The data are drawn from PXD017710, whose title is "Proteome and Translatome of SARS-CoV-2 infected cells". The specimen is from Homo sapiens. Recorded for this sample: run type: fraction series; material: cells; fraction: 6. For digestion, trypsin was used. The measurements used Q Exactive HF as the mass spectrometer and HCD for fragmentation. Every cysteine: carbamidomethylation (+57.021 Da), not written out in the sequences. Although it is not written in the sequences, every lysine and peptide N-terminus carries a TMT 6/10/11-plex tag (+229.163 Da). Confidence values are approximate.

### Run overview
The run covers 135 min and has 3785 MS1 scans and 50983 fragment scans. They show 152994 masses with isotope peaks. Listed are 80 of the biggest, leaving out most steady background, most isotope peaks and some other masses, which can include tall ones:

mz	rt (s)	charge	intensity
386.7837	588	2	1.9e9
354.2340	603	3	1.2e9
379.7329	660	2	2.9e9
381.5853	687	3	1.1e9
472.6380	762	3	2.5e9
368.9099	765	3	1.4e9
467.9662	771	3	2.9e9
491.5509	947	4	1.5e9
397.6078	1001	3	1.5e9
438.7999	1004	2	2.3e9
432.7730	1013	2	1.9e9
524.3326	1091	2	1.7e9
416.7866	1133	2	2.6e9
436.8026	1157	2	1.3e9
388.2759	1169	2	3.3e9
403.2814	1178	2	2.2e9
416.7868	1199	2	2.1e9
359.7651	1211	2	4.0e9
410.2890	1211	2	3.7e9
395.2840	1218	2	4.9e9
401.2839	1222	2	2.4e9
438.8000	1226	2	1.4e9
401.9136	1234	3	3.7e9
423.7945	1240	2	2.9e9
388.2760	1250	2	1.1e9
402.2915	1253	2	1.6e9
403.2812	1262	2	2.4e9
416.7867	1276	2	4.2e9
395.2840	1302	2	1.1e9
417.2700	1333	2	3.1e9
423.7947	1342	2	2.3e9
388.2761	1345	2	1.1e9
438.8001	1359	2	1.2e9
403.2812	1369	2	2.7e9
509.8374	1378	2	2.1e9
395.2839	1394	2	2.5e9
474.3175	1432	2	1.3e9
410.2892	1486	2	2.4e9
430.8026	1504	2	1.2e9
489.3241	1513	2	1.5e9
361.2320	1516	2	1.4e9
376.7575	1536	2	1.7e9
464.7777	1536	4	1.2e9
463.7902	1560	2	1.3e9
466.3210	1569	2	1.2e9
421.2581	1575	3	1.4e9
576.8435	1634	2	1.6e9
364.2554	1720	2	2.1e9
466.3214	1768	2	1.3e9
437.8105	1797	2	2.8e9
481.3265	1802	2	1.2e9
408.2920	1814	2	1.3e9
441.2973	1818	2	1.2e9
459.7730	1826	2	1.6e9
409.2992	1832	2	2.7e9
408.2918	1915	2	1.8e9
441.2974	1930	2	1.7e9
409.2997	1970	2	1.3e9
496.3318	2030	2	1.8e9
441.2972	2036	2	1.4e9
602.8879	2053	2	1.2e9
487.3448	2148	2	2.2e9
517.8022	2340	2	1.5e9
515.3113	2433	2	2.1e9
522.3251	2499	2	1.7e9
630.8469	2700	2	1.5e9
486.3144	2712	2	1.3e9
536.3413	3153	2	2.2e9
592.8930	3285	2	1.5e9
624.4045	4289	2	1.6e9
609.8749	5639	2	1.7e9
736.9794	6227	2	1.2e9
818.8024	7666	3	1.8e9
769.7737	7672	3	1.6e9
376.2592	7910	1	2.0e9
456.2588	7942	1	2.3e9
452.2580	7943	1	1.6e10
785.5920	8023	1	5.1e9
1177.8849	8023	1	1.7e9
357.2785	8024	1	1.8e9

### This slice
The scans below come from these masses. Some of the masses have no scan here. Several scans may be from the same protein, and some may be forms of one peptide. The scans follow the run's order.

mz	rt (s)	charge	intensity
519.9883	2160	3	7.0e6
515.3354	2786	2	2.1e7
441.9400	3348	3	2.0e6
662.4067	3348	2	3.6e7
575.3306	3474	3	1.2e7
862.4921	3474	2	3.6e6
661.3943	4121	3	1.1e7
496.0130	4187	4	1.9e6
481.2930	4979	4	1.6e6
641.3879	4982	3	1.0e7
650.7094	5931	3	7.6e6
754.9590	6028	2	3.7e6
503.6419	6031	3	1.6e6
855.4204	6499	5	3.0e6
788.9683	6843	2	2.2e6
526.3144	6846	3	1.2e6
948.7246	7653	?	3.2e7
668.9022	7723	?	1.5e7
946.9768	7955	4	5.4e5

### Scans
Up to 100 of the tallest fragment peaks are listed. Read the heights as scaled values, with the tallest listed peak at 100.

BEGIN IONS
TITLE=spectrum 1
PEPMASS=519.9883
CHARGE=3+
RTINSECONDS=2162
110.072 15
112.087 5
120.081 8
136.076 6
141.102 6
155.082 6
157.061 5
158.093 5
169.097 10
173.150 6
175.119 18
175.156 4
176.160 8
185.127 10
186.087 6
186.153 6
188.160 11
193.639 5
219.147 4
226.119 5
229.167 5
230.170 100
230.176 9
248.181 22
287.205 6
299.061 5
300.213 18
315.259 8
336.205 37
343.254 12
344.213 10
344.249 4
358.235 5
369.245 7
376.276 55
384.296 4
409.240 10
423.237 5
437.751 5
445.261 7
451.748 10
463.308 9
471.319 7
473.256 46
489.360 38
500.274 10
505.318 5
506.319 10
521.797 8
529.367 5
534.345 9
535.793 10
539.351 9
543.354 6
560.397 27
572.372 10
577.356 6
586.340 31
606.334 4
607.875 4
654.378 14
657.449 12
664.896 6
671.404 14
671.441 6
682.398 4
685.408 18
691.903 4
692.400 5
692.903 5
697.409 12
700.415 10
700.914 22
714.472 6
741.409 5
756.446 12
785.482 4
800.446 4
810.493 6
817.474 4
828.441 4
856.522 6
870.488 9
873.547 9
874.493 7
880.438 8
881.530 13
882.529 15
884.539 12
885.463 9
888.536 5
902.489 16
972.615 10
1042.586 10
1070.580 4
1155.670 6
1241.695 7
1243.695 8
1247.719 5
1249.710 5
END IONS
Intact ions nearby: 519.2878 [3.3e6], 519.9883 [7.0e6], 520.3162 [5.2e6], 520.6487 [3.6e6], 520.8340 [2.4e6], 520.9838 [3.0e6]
Putative peptide: NEIVANVGKR
Estimated probability: 99%
Peak annotations:
112.087,imm. R-NH3
158.093,y1-NH3
175.119,y1
230.170,whole tag
344.213,b1
445.261,a2
473.256,b2
543.354,y8++
572.372,y3-NH3
586.340,b3
607.875,y9++
671.441,y4-NH3
685.408,b4
756.446,b5
785.482,y5-NH3
856.522,y6-NH3
870.488,b6
873.547,y6
972.615,y7

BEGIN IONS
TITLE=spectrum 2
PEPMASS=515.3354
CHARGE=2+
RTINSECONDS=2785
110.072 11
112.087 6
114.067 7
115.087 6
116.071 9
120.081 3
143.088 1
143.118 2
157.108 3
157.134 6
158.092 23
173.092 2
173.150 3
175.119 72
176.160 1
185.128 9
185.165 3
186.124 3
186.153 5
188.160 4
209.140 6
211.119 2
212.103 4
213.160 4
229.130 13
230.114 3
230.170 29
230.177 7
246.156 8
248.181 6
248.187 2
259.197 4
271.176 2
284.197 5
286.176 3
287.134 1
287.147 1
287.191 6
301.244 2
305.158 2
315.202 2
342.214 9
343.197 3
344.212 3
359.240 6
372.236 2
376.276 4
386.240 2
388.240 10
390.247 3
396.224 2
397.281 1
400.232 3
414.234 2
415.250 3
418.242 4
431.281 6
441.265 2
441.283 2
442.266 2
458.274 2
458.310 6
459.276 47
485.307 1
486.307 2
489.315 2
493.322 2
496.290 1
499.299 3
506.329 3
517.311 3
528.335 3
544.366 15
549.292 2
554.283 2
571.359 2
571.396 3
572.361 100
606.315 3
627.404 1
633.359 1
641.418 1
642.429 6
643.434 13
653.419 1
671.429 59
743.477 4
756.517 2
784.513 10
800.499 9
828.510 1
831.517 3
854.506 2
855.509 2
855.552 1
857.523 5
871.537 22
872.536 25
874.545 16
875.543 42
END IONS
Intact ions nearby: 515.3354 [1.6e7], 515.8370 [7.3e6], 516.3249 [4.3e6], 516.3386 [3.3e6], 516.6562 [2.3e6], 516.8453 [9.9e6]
Putative peptide: GTALVLAR
Estimated probability: 99%
Peak annotations:
112.087,imm. R-NH3
157.108,y1-H2O
157.134,internal AL-CO
158.092,y1-NH3
173.092,internal TA
175.119,y1
185.128,internal AL
185.165,internal LV-CO
213.160,internal LV
229.130,y2-NH3
230.170,whole tag
246.156,y2
259.197,a1
284.197,internal ALV
286.176,internal TAL
287.191,b1
342.214,y3-NH3
359.240,y3
388.240,b2
397.281,internal ALVL
431.281,a3
441.265,b3-H2O
441.283,y4-NH3
458.310,y4
459.276,b3
506.329,precursor-H2O++
544.366,a4
571.396,y5
572.361,b4
642.429,y6
643.434,a5
653.419,b5-H2O
671.429,b5
743.477,y7
756.517,a6
784.513,b6
855.552,b7

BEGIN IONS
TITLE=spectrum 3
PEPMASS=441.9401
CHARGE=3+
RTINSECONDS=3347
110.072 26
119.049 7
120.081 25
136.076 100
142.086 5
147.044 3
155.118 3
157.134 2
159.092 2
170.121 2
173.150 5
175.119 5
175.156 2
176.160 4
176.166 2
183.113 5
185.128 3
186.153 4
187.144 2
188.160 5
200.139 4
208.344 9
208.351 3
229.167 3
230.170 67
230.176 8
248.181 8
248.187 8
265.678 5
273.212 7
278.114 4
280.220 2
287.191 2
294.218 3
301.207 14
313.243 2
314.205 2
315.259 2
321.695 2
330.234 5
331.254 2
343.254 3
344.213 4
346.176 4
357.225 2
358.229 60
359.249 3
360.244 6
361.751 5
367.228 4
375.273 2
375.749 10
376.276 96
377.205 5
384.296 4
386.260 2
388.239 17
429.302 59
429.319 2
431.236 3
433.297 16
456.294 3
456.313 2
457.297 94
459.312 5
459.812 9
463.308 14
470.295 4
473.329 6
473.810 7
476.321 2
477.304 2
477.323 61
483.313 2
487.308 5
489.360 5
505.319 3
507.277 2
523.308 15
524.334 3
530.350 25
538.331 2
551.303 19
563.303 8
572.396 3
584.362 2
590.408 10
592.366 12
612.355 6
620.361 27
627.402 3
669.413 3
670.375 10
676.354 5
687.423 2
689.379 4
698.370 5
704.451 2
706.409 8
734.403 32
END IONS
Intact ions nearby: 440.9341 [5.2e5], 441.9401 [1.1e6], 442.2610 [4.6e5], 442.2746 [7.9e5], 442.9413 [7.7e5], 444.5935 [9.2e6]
Putative peptide: AGVYNLTK
Estimated probability: 99%
Peak annotations:
136.076,imm. Y
230.170,whole tag
273.212,a1
278.114,internal YN
287.191,y3-NH3++
301.207,b1
330.234,a2
344.213,y4-NH3++
358.229,b2
359.249,y1-NH3
376.276,y1
429.302,a3
457.297,b3
459.312,y2-H2O
477.323,y2
572.396,y3-H2O
590.408,y3
592.366,a4
620.361,b4
687.423,y4-NH3
704.451,y4
706.409,a5
734.403,b5

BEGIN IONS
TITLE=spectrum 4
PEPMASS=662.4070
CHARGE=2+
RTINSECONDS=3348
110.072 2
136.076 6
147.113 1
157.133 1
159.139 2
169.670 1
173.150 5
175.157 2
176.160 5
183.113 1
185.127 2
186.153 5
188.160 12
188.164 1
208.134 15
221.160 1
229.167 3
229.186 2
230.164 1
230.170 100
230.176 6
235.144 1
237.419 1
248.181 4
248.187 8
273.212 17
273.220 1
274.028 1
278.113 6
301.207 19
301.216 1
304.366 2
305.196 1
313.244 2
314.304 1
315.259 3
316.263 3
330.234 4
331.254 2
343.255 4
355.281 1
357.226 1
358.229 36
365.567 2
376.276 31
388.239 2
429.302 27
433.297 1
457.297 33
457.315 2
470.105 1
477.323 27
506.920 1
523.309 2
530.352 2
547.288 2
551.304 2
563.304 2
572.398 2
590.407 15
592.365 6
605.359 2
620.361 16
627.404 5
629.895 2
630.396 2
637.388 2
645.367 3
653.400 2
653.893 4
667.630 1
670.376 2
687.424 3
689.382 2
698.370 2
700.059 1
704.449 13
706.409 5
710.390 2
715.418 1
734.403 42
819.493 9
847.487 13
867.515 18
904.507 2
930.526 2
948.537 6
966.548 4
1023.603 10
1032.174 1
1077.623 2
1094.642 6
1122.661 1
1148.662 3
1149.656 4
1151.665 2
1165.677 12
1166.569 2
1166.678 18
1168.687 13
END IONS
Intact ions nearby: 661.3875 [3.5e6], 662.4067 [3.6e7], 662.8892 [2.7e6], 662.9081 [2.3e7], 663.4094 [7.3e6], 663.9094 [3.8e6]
Same neutral mass as scan 3, in a different charge state and at about the same time. The peaks in common include that scan's b2, b3, b4, b5, y1, y2, y3 and y4.
Putative peptide: AGVYNLTK
Estimated probability: 99%
Peak annotations:
136.076,imm. Y
230.170,whole tag
273.212,a1
278.113,internal YN
301.207,b1
330.234,a2
358.229,b2
376.276,y1
429.302,a3
457.297,b3
477.323,y2
572.398,y3-H2O
590.407,y3
592.365,a4
620.361,b4
653.400,precursor-H2O++
653.893,precursor-NH3++
687.424,y4-NH3
704.449,y4
706.409,a5
734.403,b5
819.493,a6
847.487,b6
867.515,y5
930.526,b7-H2O
948.537,b7
1023.603,y7

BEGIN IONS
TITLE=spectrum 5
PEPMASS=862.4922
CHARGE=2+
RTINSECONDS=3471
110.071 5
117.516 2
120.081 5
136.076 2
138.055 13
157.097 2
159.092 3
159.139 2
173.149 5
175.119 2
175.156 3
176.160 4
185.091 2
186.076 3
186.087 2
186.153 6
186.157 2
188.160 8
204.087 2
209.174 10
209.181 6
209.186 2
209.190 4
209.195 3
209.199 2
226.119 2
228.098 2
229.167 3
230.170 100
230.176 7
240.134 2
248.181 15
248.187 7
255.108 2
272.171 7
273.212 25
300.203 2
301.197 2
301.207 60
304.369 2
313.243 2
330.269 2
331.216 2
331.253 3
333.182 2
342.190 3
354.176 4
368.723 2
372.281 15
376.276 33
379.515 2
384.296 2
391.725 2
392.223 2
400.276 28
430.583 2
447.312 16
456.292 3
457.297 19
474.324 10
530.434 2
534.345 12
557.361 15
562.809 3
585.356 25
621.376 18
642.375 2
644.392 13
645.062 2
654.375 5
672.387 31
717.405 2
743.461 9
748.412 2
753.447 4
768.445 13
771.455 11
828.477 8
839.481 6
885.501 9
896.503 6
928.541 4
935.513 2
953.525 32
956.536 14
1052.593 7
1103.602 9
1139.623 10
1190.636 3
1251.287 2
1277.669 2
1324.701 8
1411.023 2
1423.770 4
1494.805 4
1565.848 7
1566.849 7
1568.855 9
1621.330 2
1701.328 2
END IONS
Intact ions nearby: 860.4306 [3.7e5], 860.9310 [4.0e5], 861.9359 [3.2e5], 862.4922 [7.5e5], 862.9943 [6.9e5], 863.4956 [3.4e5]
Putative peptide: AVGQSVGGAFSSAK
Estimated probability: 99%
Peak annotations:
120.081,imm. F
157.097,internal VG
186.087,internal GQ
230.170,whole tag
273.212,a1
301.207,b1
372.281,a2
376.276,y1
400.276,b2
447.312,y2
457.297,b3
534.345,y3
557.361,a4
585.356,b4
621.376,y4
644.392,a5
654.375,b5-H2O
672.387,b5
743.461,a6
753.447,b6-H2O
768.445,y5
771.455,b6
828.477,b7
839.481,y6
885.501,b8
896.503,y7
928.541,a9
935.513,y8-H2O
953.525,y8
956.536,b9
1052.593,y9
1103.602,b10
1139.623,y10
1190.636,b11
1277.669,b12
1324.701,y12
1423.770,y13

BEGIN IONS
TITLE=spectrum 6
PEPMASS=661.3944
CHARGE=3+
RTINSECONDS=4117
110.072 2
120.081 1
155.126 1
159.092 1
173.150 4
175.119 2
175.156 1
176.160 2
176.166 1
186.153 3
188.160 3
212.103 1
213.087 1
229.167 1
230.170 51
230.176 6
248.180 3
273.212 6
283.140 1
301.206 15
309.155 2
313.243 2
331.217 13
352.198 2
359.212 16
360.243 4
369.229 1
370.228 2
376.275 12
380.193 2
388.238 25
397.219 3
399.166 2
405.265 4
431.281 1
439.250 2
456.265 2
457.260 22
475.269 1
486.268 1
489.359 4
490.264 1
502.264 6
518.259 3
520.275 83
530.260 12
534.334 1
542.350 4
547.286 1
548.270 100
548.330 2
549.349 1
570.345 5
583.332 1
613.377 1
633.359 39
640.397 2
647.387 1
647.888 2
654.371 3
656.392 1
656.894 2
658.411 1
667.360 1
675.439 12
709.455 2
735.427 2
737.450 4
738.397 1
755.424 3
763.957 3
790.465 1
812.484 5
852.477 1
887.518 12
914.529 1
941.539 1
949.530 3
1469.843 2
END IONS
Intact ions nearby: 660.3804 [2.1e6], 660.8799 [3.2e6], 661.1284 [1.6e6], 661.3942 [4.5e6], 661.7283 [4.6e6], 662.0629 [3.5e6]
Putative peptide: EPPNAKPDWLK
Estimated probability: 99%
Peak annotations:
159.092,imm. W
230.170,whole tag
331.217,a1
359.212,b1
376.275,y1
456.265,b2
489.359,y2
548.330,b6++
654.371,b8++
658.411,y7++
667.360,b4
675.439,y3
738.397,b5
763.957,y9++
790.465,y4
812.484,y10++
887.518,y5

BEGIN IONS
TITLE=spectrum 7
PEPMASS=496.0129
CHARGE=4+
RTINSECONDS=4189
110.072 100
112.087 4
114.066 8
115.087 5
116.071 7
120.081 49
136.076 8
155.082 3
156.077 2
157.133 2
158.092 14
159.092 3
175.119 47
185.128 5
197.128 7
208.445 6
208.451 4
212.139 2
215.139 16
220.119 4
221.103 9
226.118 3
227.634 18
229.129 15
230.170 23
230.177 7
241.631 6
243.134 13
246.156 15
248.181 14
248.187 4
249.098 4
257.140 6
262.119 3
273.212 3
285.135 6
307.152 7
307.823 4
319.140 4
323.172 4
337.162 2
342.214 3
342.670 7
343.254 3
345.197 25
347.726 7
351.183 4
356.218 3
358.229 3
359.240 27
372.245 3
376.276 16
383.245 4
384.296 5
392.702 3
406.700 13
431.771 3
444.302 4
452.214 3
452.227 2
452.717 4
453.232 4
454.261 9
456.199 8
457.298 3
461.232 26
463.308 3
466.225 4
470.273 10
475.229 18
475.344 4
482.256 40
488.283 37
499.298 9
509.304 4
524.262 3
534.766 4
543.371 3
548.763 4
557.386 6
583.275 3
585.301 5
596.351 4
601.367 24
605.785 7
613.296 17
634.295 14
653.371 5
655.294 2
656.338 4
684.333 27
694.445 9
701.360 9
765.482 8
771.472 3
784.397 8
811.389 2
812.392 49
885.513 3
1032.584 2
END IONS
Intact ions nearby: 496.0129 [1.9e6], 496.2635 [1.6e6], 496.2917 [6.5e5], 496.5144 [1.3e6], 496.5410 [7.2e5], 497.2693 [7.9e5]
Putative peptide: DHMAQHFNGLLEIAR
Estimated probability: 99%
Peak annotations:
110.072,imm. H
112.087,imm. R-NH3
120.081,imm. F
157.133,internal IA-CO
158.092,y1-NH3
175.119,y1
185.128,internal IA
215.139,internal LE-CO
229.129,y2-NH3
230.170,whole tag
241.631,b2++
243.134,internal LE
246.156,y2
257.140,internal HF-CO
262.119,internal FN
285.135,internal HF
307.152,b3++
319.140,internal FNG
337.162,internal AQH
342.214,y3-NH3
342.670,b4++
345.197,b1
356.218,internal LLE
359.240,y3
406.700,b5++
454.261,a2
456.199,internal HFNG
466.225,b6-H2O++
470.273,y4-H2O
475.229,b6++
482.256,b2
488.283,y4
548.763,b7++
585.301,a3
601.367,y5
605.785,b8++
613.296,b3
634.295,b9++
656.338,a4
684.333,b4
771.472,y7
784.397,a5
812.392,b5
885.513,y8
1032.584,y9

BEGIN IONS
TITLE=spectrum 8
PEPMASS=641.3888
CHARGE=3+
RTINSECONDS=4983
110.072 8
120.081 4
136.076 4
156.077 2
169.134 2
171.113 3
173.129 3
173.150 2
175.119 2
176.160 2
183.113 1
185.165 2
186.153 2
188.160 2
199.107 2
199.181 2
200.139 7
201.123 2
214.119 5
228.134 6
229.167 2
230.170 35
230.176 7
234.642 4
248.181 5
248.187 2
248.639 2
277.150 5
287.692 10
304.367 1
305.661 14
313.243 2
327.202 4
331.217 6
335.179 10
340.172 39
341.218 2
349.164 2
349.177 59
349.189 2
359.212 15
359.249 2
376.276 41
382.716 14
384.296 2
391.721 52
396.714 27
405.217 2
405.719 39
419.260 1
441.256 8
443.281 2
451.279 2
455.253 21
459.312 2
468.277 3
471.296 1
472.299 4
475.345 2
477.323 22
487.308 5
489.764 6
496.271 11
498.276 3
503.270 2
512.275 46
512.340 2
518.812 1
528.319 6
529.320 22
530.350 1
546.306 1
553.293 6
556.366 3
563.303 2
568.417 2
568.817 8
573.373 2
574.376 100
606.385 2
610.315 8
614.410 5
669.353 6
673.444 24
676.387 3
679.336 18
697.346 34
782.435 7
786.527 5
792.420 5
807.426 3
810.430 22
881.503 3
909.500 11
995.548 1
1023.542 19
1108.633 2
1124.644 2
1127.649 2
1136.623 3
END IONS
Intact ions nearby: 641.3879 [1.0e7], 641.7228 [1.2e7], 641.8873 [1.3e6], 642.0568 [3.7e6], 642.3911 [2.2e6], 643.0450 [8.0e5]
Putative peptide: EHGGSIVNIIVPTK
Estimated probability: 99%
Peak annotations:
110.072,imm. H
171.113,internal PT-CO
173.129,internal SI-CO
183.113,internal SI-H2O
199.107,internal PT
200.139,internal NI-CO
201.123,internal SI
214.119,internal VN
228.134,internal NI
230.170,whole tag
248.639,b2++
277.150,b3++
287.692,y3++
305.661,b4++
327.202,internal IVN
331.217,a1
340.172,b5-H2O++
341.218,internal NII
349.177,b5++
359.212,b1
359.249,y1-NH3
376.276,y1
396.714,b6-H2O++
405.719,b6++
455.253,b7++
459.312,y2-H2O
468.277,a2
477.323,y2
496.271,b2
503.270,b8-H2O++
512.275,b8++
553.293,b3
556.366,y3-H2O
568.817,b9++
574.376,y3
610.315,b4
669.353,a5
673.444,y4
679.336,b5-H2O
697.346,b5
782.435,a6
786.527,y5
792.420,b6-H2O
810.430,b6
881.503,a7
909.500,b7
995.548,a8
1023.542,b8
1108.633,a9
1136.623,b9
Probable second peptide in the scan: EFGIMVK [z=2] - y2 475.345, b3 563.303, y3 606.385, b4 676.387, b5 807.426

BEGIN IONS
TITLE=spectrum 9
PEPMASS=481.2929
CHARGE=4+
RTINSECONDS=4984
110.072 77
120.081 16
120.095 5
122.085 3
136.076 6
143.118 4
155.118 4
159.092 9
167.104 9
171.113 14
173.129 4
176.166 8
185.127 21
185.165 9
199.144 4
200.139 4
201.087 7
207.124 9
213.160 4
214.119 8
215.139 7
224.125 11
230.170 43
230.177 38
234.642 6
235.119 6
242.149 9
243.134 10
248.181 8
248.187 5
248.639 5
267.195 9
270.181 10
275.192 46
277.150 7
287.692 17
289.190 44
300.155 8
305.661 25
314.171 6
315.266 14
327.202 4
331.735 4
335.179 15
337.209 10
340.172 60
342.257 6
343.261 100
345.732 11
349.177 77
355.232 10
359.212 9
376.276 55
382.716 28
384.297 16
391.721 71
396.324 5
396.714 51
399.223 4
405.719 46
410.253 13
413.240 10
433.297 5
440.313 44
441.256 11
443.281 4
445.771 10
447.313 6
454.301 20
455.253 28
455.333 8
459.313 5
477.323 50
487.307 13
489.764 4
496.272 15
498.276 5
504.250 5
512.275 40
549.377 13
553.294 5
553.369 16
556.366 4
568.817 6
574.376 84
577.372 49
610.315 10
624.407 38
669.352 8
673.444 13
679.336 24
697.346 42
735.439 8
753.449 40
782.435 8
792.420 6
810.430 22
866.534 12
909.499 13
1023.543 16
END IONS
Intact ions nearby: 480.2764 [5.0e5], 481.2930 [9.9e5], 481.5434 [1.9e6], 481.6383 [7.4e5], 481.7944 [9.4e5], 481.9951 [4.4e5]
The same neutral mass as scan 8, in a different charge state and at about the same time. Shared peaks include scan 8's b8, b8++, b9++, y1, y2, y3, y3++ and y4.
Putative peptide: EHGGSIVNIIVPTK
Estimated probability: 99%
Peak annotations:
110.072,imm. H
185.165,internal IV-CO
213.160,internal IV
214.119,internal VN
230.170,whole tag
248.639,b2++
277.150,b3++
287.692,y3++
305.661,b4++
327.202,internal IVN
340.172,b5-H2O++
349.177,b5++
359.212,b1
376.276,y1
396.714,b6-H2O++
405.719,b6++
455.253,b7++
459.313,y2-H2O
477.323,y2
496.272,b2
512.275,b8++
553.294,b3
556.366,y3-H2O
568.817,b9++
574.376,y3
610.315,b4
669.352,a5
673.444,y4
679.336,b5-H2O
697.346,b5
782.435,a6
792.420,b6-H2O
810.430,b6
909.499,b7
1023.543,b8

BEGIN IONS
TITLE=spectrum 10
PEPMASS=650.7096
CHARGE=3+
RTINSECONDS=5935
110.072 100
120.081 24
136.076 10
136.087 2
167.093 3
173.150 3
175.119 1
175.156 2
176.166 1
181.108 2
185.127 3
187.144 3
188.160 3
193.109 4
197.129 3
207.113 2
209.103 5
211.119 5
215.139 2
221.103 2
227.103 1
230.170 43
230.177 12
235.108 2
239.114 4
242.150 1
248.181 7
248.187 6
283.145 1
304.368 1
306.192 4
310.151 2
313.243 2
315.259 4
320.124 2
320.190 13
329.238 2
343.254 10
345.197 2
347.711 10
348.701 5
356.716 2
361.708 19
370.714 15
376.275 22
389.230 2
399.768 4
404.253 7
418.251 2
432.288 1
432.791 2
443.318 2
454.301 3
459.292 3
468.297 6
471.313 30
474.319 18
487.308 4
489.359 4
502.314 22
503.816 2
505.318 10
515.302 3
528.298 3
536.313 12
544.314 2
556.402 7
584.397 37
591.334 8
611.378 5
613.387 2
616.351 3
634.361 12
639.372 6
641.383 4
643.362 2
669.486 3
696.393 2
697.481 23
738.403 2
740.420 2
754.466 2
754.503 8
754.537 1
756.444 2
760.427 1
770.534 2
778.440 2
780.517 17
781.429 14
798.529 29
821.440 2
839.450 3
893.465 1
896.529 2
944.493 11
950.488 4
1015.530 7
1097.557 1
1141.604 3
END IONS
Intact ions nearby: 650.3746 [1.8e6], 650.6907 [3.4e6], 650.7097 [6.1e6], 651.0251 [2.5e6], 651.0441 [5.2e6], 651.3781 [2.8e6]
Putative peptide: LQLITHAYFEEK
Estimated probability: 99%
Peak annotations:
110.072,imm. H
120.081,imm. F
136.076,imm. Y
181.108,internal HA-CO
187.144,internal IT-CO
197.129,internal IT-H2O
207.113,internal AY-CO
209.103,internal HA
211.119,internal TH-CO
215.139,internal IT
221.103,internal TH-H2O
230.170,whole tag
235.108,internal AY
239.114,internal TH
242.150,internal QL
310.151,internal THA
315.259,a1
343.254,b1
376.275,y1
443.318,a2
459.292,b6-H2O++
468.297,b6++
471.313,b2
487.308,y2-H2O
503.816,b7++
505.318,y2
556.402,a3
584.397,b3
616.351,y3-H2O
634.361,y3
669.486,a4
697.481,b4
770.534,a5
780.517,b5-H2O
781.429,y4
798.529,b5
944.493,y5
1015.530,y6

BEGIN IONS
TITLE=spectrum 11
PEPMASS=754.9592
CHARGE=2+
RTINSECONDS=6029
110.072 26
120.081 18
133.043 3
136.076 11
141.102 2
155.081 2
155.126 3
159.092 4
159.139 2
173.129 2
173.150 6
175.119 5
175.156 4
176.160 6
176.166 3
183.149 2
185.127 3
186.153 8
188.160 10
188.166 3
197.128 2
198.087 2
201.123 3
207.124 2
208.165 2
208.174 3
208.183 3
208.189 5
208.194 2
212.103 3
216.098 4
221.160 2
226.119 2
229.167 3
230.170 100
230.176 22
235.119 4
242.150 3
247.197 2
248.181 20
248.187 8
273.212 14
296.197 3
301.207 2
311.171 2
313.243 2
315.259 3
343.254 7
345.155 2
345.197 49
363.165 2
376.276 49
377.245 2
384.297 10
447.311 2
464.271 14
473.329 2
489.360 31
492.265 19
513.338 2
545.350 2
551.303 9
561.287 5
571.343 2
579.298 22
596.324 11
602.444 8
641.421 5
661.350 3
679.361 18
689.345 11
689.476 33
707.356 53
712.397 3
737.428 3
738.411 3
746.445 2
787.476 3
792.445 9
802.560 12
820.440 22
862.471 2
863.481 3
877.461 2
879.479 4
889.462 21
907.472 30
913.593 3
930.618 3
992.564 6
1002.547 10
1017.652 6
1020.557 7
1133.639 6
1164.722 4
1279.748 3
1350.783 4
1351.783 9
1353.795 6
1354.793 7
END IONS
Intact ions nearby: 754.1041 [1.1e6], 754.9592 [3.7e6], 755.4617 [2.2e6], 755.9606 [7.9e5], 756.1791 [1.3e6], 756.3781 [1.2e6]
Putative peptide: DFSQISILK
Estimated probability: 99%
Peak annotations:
120.081,imm. F
173.129,internal IS-CO
198.087,internal SQ-H2O
201.123,internal IS
216.098,internal SQ
230.170,whole tag
242.150,internal QI
345.155,internal FSQ-H2O
345.197,b1
363.165,internal FSQ
376.276,y1
464.271,a2
489.360,y2
492.265,b2
551.303,a3
561.287,b3-H2O
579.298,b3
602.444,y3
679.361,a4
689.345,b4-H2O
689.476,y4
707.356,b4
746.445,precursor-NH3++
792.445,a5
802.560,y5
820.440,b5
879.479,a6
889.462,b6-H2O
907.472,b6
913.593,y6-NH3
930.618,y6
992.564,a7
1002.547,b7-H2O
1017.652,y7
1020.557,b7
1133.639,b8
1164.722,y8

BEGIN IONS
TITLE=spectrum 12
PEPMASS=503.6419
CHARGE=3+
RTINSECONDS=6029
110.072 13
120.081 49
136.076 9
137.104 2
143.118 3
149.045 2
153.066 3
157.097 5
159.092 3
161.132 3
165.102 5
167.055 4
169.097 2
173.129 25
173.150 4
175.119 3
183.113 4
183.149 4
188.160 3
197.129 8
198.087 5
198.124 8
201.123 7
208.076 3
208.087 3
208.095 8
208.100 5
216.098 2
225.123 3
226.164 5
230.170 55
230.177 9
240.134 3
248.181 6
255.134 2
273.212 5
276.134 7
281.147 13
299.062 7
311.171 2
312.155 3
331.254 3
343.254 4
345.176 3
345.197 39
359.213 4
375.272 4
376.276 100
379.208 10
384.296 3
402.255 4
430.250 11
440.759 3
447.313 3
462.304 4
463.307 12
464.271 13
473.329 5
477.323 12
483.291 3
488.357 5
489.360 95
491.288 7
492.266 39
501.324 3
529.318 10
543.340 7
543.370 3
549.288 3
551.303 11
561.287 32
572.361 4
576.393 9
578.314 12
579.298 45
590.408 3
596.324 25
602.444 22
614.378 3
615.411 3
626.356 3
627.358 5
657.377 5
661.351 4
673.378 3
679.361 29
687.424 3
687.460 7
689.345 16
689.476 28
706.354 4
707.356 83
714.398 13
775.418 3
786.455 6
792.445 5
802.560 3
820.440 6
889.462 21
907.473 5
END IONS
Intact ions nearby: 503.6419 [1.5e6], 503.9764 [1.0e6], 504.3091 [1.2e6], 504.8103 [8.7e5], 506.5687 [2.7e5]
The same neutral mass as scan 11, in a different charge state and at about the same time. Recurring here: scan 11's b4, b5, b6, y1, y2, y3, y4 and y5.
Putative peptide: DFSQISILK
Estimated probability: 99%
Peak annotations:
120.081,imm. F
173.129,internal IS-CO
183.113,internal IS-H2O
198.087,internal SQ-H2O
201.123,internal IS
216.098,internal SQ
230.170,whole tag
345.197,b1
376.276,y1
464.271,a2
489.360,y2
492.266,b2
551.303,a3
561.287,b3-H2O
579.298,b3
602.444,y3
679.361,a4
689.345,b4-H2O
689.476,y4
707.356,b4
792.445,a5
802.560,y5
820.440,b5
889.462,b6-H2O
907.473,b6

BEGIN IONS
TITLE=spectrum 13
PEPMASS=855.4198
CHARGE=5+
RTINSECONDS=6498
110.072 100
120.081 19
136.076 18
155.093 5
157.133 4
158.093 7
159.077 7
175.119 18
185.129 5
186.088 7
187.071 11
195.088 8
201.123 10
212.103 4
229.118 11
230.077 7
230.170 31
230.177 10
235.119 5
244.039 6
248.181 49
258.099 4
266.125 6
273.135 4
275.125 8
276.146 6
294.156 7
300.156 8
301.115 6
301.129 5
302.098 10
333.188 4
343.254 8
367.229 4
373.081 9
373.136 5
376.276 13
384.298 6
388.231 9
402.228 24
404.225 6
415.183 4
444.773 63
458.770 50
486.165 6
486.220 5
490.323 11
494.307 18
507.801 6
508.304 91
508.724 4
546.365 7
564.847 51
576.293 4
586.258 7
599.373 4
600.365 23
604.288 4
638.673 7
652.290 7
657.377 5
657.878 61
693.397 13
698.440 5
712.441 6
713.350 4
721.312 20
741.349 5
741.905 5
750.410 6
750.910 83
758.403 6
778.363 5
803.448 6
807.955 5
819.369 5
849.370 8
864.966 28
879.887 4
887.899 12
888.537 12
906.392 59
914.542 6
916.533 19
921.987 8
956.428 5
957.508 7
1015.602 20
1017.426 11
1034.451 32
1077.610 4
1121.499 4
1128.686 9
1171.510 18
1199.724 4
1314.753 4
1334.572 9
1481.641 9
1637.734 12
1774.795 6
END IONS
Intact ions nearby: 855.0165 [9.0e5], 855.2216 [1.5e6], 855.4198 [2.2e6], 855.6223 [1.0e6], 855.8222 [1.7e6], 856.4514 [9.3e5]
Putative peptide: unassigned

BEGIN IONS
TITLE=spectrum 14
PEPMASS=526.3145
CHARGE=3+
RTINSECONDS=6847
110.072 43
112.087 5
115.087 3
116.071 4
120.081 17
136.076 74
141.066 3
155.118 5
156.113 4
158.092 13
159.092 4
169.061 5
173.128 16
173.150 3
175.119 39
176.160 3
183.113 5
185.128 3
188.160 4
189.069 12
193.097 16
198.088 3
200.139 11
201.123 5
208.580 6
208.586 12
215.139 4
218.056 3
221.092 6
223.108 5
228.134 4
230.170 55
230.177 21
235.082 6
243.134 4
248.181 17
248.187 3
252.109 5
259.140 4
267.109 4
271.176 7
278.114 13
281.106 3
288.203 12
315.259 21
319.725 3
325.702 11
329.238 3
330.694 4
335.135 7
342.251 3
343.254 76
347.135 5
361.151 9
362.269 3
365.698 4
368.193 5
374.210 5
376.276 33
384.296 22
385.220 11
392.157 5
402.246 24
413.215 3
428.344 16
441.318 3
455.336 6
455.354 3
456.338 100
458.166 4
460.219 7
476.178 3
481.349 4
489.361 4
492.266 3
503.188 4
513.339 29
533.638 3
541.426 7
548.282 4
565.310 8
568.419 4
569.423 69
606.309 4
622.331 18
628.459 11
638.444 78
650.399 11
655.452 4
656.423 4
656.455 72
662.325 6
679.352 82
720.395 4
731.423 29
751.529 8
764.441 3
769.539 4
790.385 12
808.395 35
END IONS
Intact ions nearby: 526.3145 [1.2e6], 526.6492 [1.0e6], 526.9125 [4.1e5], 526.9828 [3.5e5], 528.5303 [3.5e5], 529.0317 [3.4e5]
Putative peptide: LILSLEGGYNLR
Estimated probability: 99%
Peak annotations:
112.087,imm. R-NH3
136.076,imm. Y
158.092,y1-NH3
173.128,internal LS-CO
175.119,y1
183.113,internal LS-H2O
193.097,internal GY-CO
200.139,internal NL-CO
201.123,internal LS
215.139,internal LE-CO
221.092,internal GY
228.134,internal NL
230.170,whole tag
243.134,internal LE
271.176,y2-NH3
278.114,internal YN
288.203,y2
315.259,a1
335.135,internal GYN
343.254,b1
385.220,y3-NH3
392.157,internal GGYN
402.246,y3
428.344,a2
456.338,b2
541.426,a3
548.282,y4-NH3
565.310,y4
569.423,b3
622.331,y5
628.459,a4
638.444,b4-H2O
656.455,b4
662.325,y6-NH3
679.352,y6
751.529,b5-H2O
769.539,b5
790.385,y7-H2O
808.395,y7

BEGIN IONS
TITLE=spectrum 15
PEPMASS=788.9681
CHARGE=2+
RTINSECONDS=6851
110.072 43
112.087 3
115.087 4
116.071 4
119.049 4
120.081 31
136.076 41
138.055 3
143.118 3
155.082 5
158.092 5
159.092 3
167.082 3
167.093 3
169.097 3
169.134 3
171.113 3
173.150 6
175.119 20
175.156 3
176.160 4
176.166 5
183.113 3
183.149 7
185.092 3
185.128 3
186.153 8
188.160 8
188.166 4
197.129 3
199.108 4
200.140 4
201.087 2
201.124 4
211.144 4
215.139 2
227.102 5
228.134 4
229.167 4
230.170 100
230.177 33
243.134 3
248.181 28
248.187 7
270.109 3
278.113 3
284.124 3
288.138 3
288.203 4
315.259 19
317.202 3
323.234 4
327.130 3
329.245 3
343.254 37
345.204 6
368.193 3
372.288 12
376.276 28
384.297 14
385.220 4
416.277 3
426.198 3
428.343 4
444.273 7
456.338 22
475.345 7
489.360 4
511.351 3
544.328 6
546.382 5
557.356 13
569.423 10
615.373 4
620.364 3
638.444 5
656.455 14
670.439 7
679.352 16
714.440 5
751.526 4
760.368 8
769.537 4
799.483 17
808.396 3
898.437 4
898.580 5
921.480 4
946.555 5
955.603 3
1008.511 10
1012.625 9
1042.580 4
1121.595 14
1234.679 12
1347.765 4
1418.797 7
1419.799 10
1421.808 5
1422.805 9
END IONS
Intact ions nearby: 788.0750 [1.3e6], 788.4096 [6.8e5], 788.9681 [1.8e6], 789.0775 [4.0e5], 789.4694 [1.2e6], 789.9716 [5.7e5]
The same neutral mass as scan 14, in a different charge state and at about the same time. Shared peaks include that scan's b2, b3, b4, b5, y1, y2, y6 and y7.
Putative peptide: LILSLEGGYNLR
Estimated probability: 99%
Peak annotations:
112.087,imm. R-NH3
136.076,imm. Y
158.092,y1-NH3
175.119,y1
230.170,whole tag
278.113,internal GGY
288.203,y2
315.259,a1
343.254,b1
385.220,y3-NH3
428.343,a2
456.338,b2
569.423,b3
638.444,b4-H2O
656.455,b4
679.352,y6
751.526,b5-H2O
769.537,b5
808.396,y7
898.580,b6
921.480,y8
955.603,b7
1008.511,y9
1012.625,b8
1121.595,y10
1234.679,y11

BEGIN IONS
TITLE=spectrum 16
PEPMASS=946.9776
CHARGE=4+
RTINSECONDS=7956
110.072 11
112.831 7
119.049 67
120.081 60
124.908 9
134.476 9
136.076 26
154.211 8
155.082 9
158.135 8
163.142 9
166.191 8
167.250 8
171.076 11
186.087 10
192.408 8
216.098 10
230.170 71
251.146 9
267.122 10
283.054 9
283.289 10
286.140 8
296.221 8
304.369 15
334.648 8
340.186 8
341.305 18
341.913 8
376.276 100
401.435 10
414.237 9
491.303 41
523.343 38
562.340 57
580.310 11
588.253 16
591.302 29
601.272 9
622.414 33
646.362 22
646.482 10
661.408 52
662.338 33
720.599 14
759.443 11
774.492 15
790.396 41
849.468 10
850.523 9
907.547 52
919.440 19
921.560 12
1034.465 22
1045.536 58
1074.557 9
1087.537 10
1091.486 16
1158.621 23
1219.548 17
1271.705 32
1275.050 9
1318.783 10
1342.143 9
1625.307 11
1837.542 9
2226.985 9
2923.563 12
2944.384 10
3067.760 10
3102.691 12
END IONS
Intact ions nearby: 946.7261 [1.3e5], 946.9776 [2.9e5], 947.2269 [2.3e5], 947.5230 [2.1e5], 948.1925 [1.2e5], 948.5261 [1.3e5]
Putative peptide: unknown
Several fragments fit a peptide of similar m/z: SVTELNGDIITNTMTLGDIVFK [z=3] - y1 376.276, y2 523.343, y3 622.414, b4 646.362, b5 759.443, y5 850.523, y6 907.547, b8 1045.536, b9 1158.621, b10 1271.705

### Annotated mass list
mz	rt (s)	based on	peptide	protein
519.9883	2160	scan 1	NEIVANVGKR	LRRFIP1
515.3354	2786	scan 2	GTALVLAR	TNPO3
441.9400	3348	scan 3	AGVYNLTK	PECR
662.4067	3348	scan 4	AGVYNLTK	PECR
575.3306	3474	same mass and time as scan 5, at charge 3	AVGQSVGGAFSSAK	AVL9
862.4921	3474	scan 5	AVGQSVGGAFSSAK	AVL9
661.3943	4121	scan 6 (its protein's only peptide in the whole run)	EPPNAKPDWLK	NDUFC1 (rests on one peptide)
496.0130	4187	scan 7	DHMAQHFNGLLEIAR	TNPO3
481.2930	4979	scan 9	EHGGSIVNIIVPTK	PECR
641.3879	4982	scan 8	EHGGSIVNIIVPTK	PECR
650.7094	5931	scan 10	LQLITHAYFEEK	AVL9
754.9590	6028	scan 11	DFSQISILK	AVL9
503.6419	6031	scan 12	DFSQISILK	AVL9
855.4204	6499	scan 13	unknown	-
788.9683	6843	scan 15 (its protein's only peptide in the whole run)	LILSLEGGYNLR	HDAC6 (rests on one peptide)
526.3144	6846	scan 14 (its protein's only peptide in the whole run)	LILSLEGGYNLR	HDAC6 (rests on one peptide)
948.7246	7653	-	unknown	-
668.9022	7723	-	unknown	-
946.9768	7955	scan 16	unknown	-

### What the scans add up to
- Scans 2 and 7: 2 peptides of Transportin-3 (TNPO3, Q9Y5L0). These scans cover residues 532-546 and 564-571 of its 923 residues.
- Scans 3, 4, 8 and 9: 2 peptides of Peroxisomal trans-2-enoyl-CoA reductase (PECR, Q9BY49). These scans cover residues 149-162 and 176-183 of its 303 residues.
- Scans 5, 10, 11 and 12: 3 peptides of Late secretory pathway protein AVL9 homolog (AVL9, Q8NBF6). These scans cover residues 134-154 and 609-622 of its 648 residues.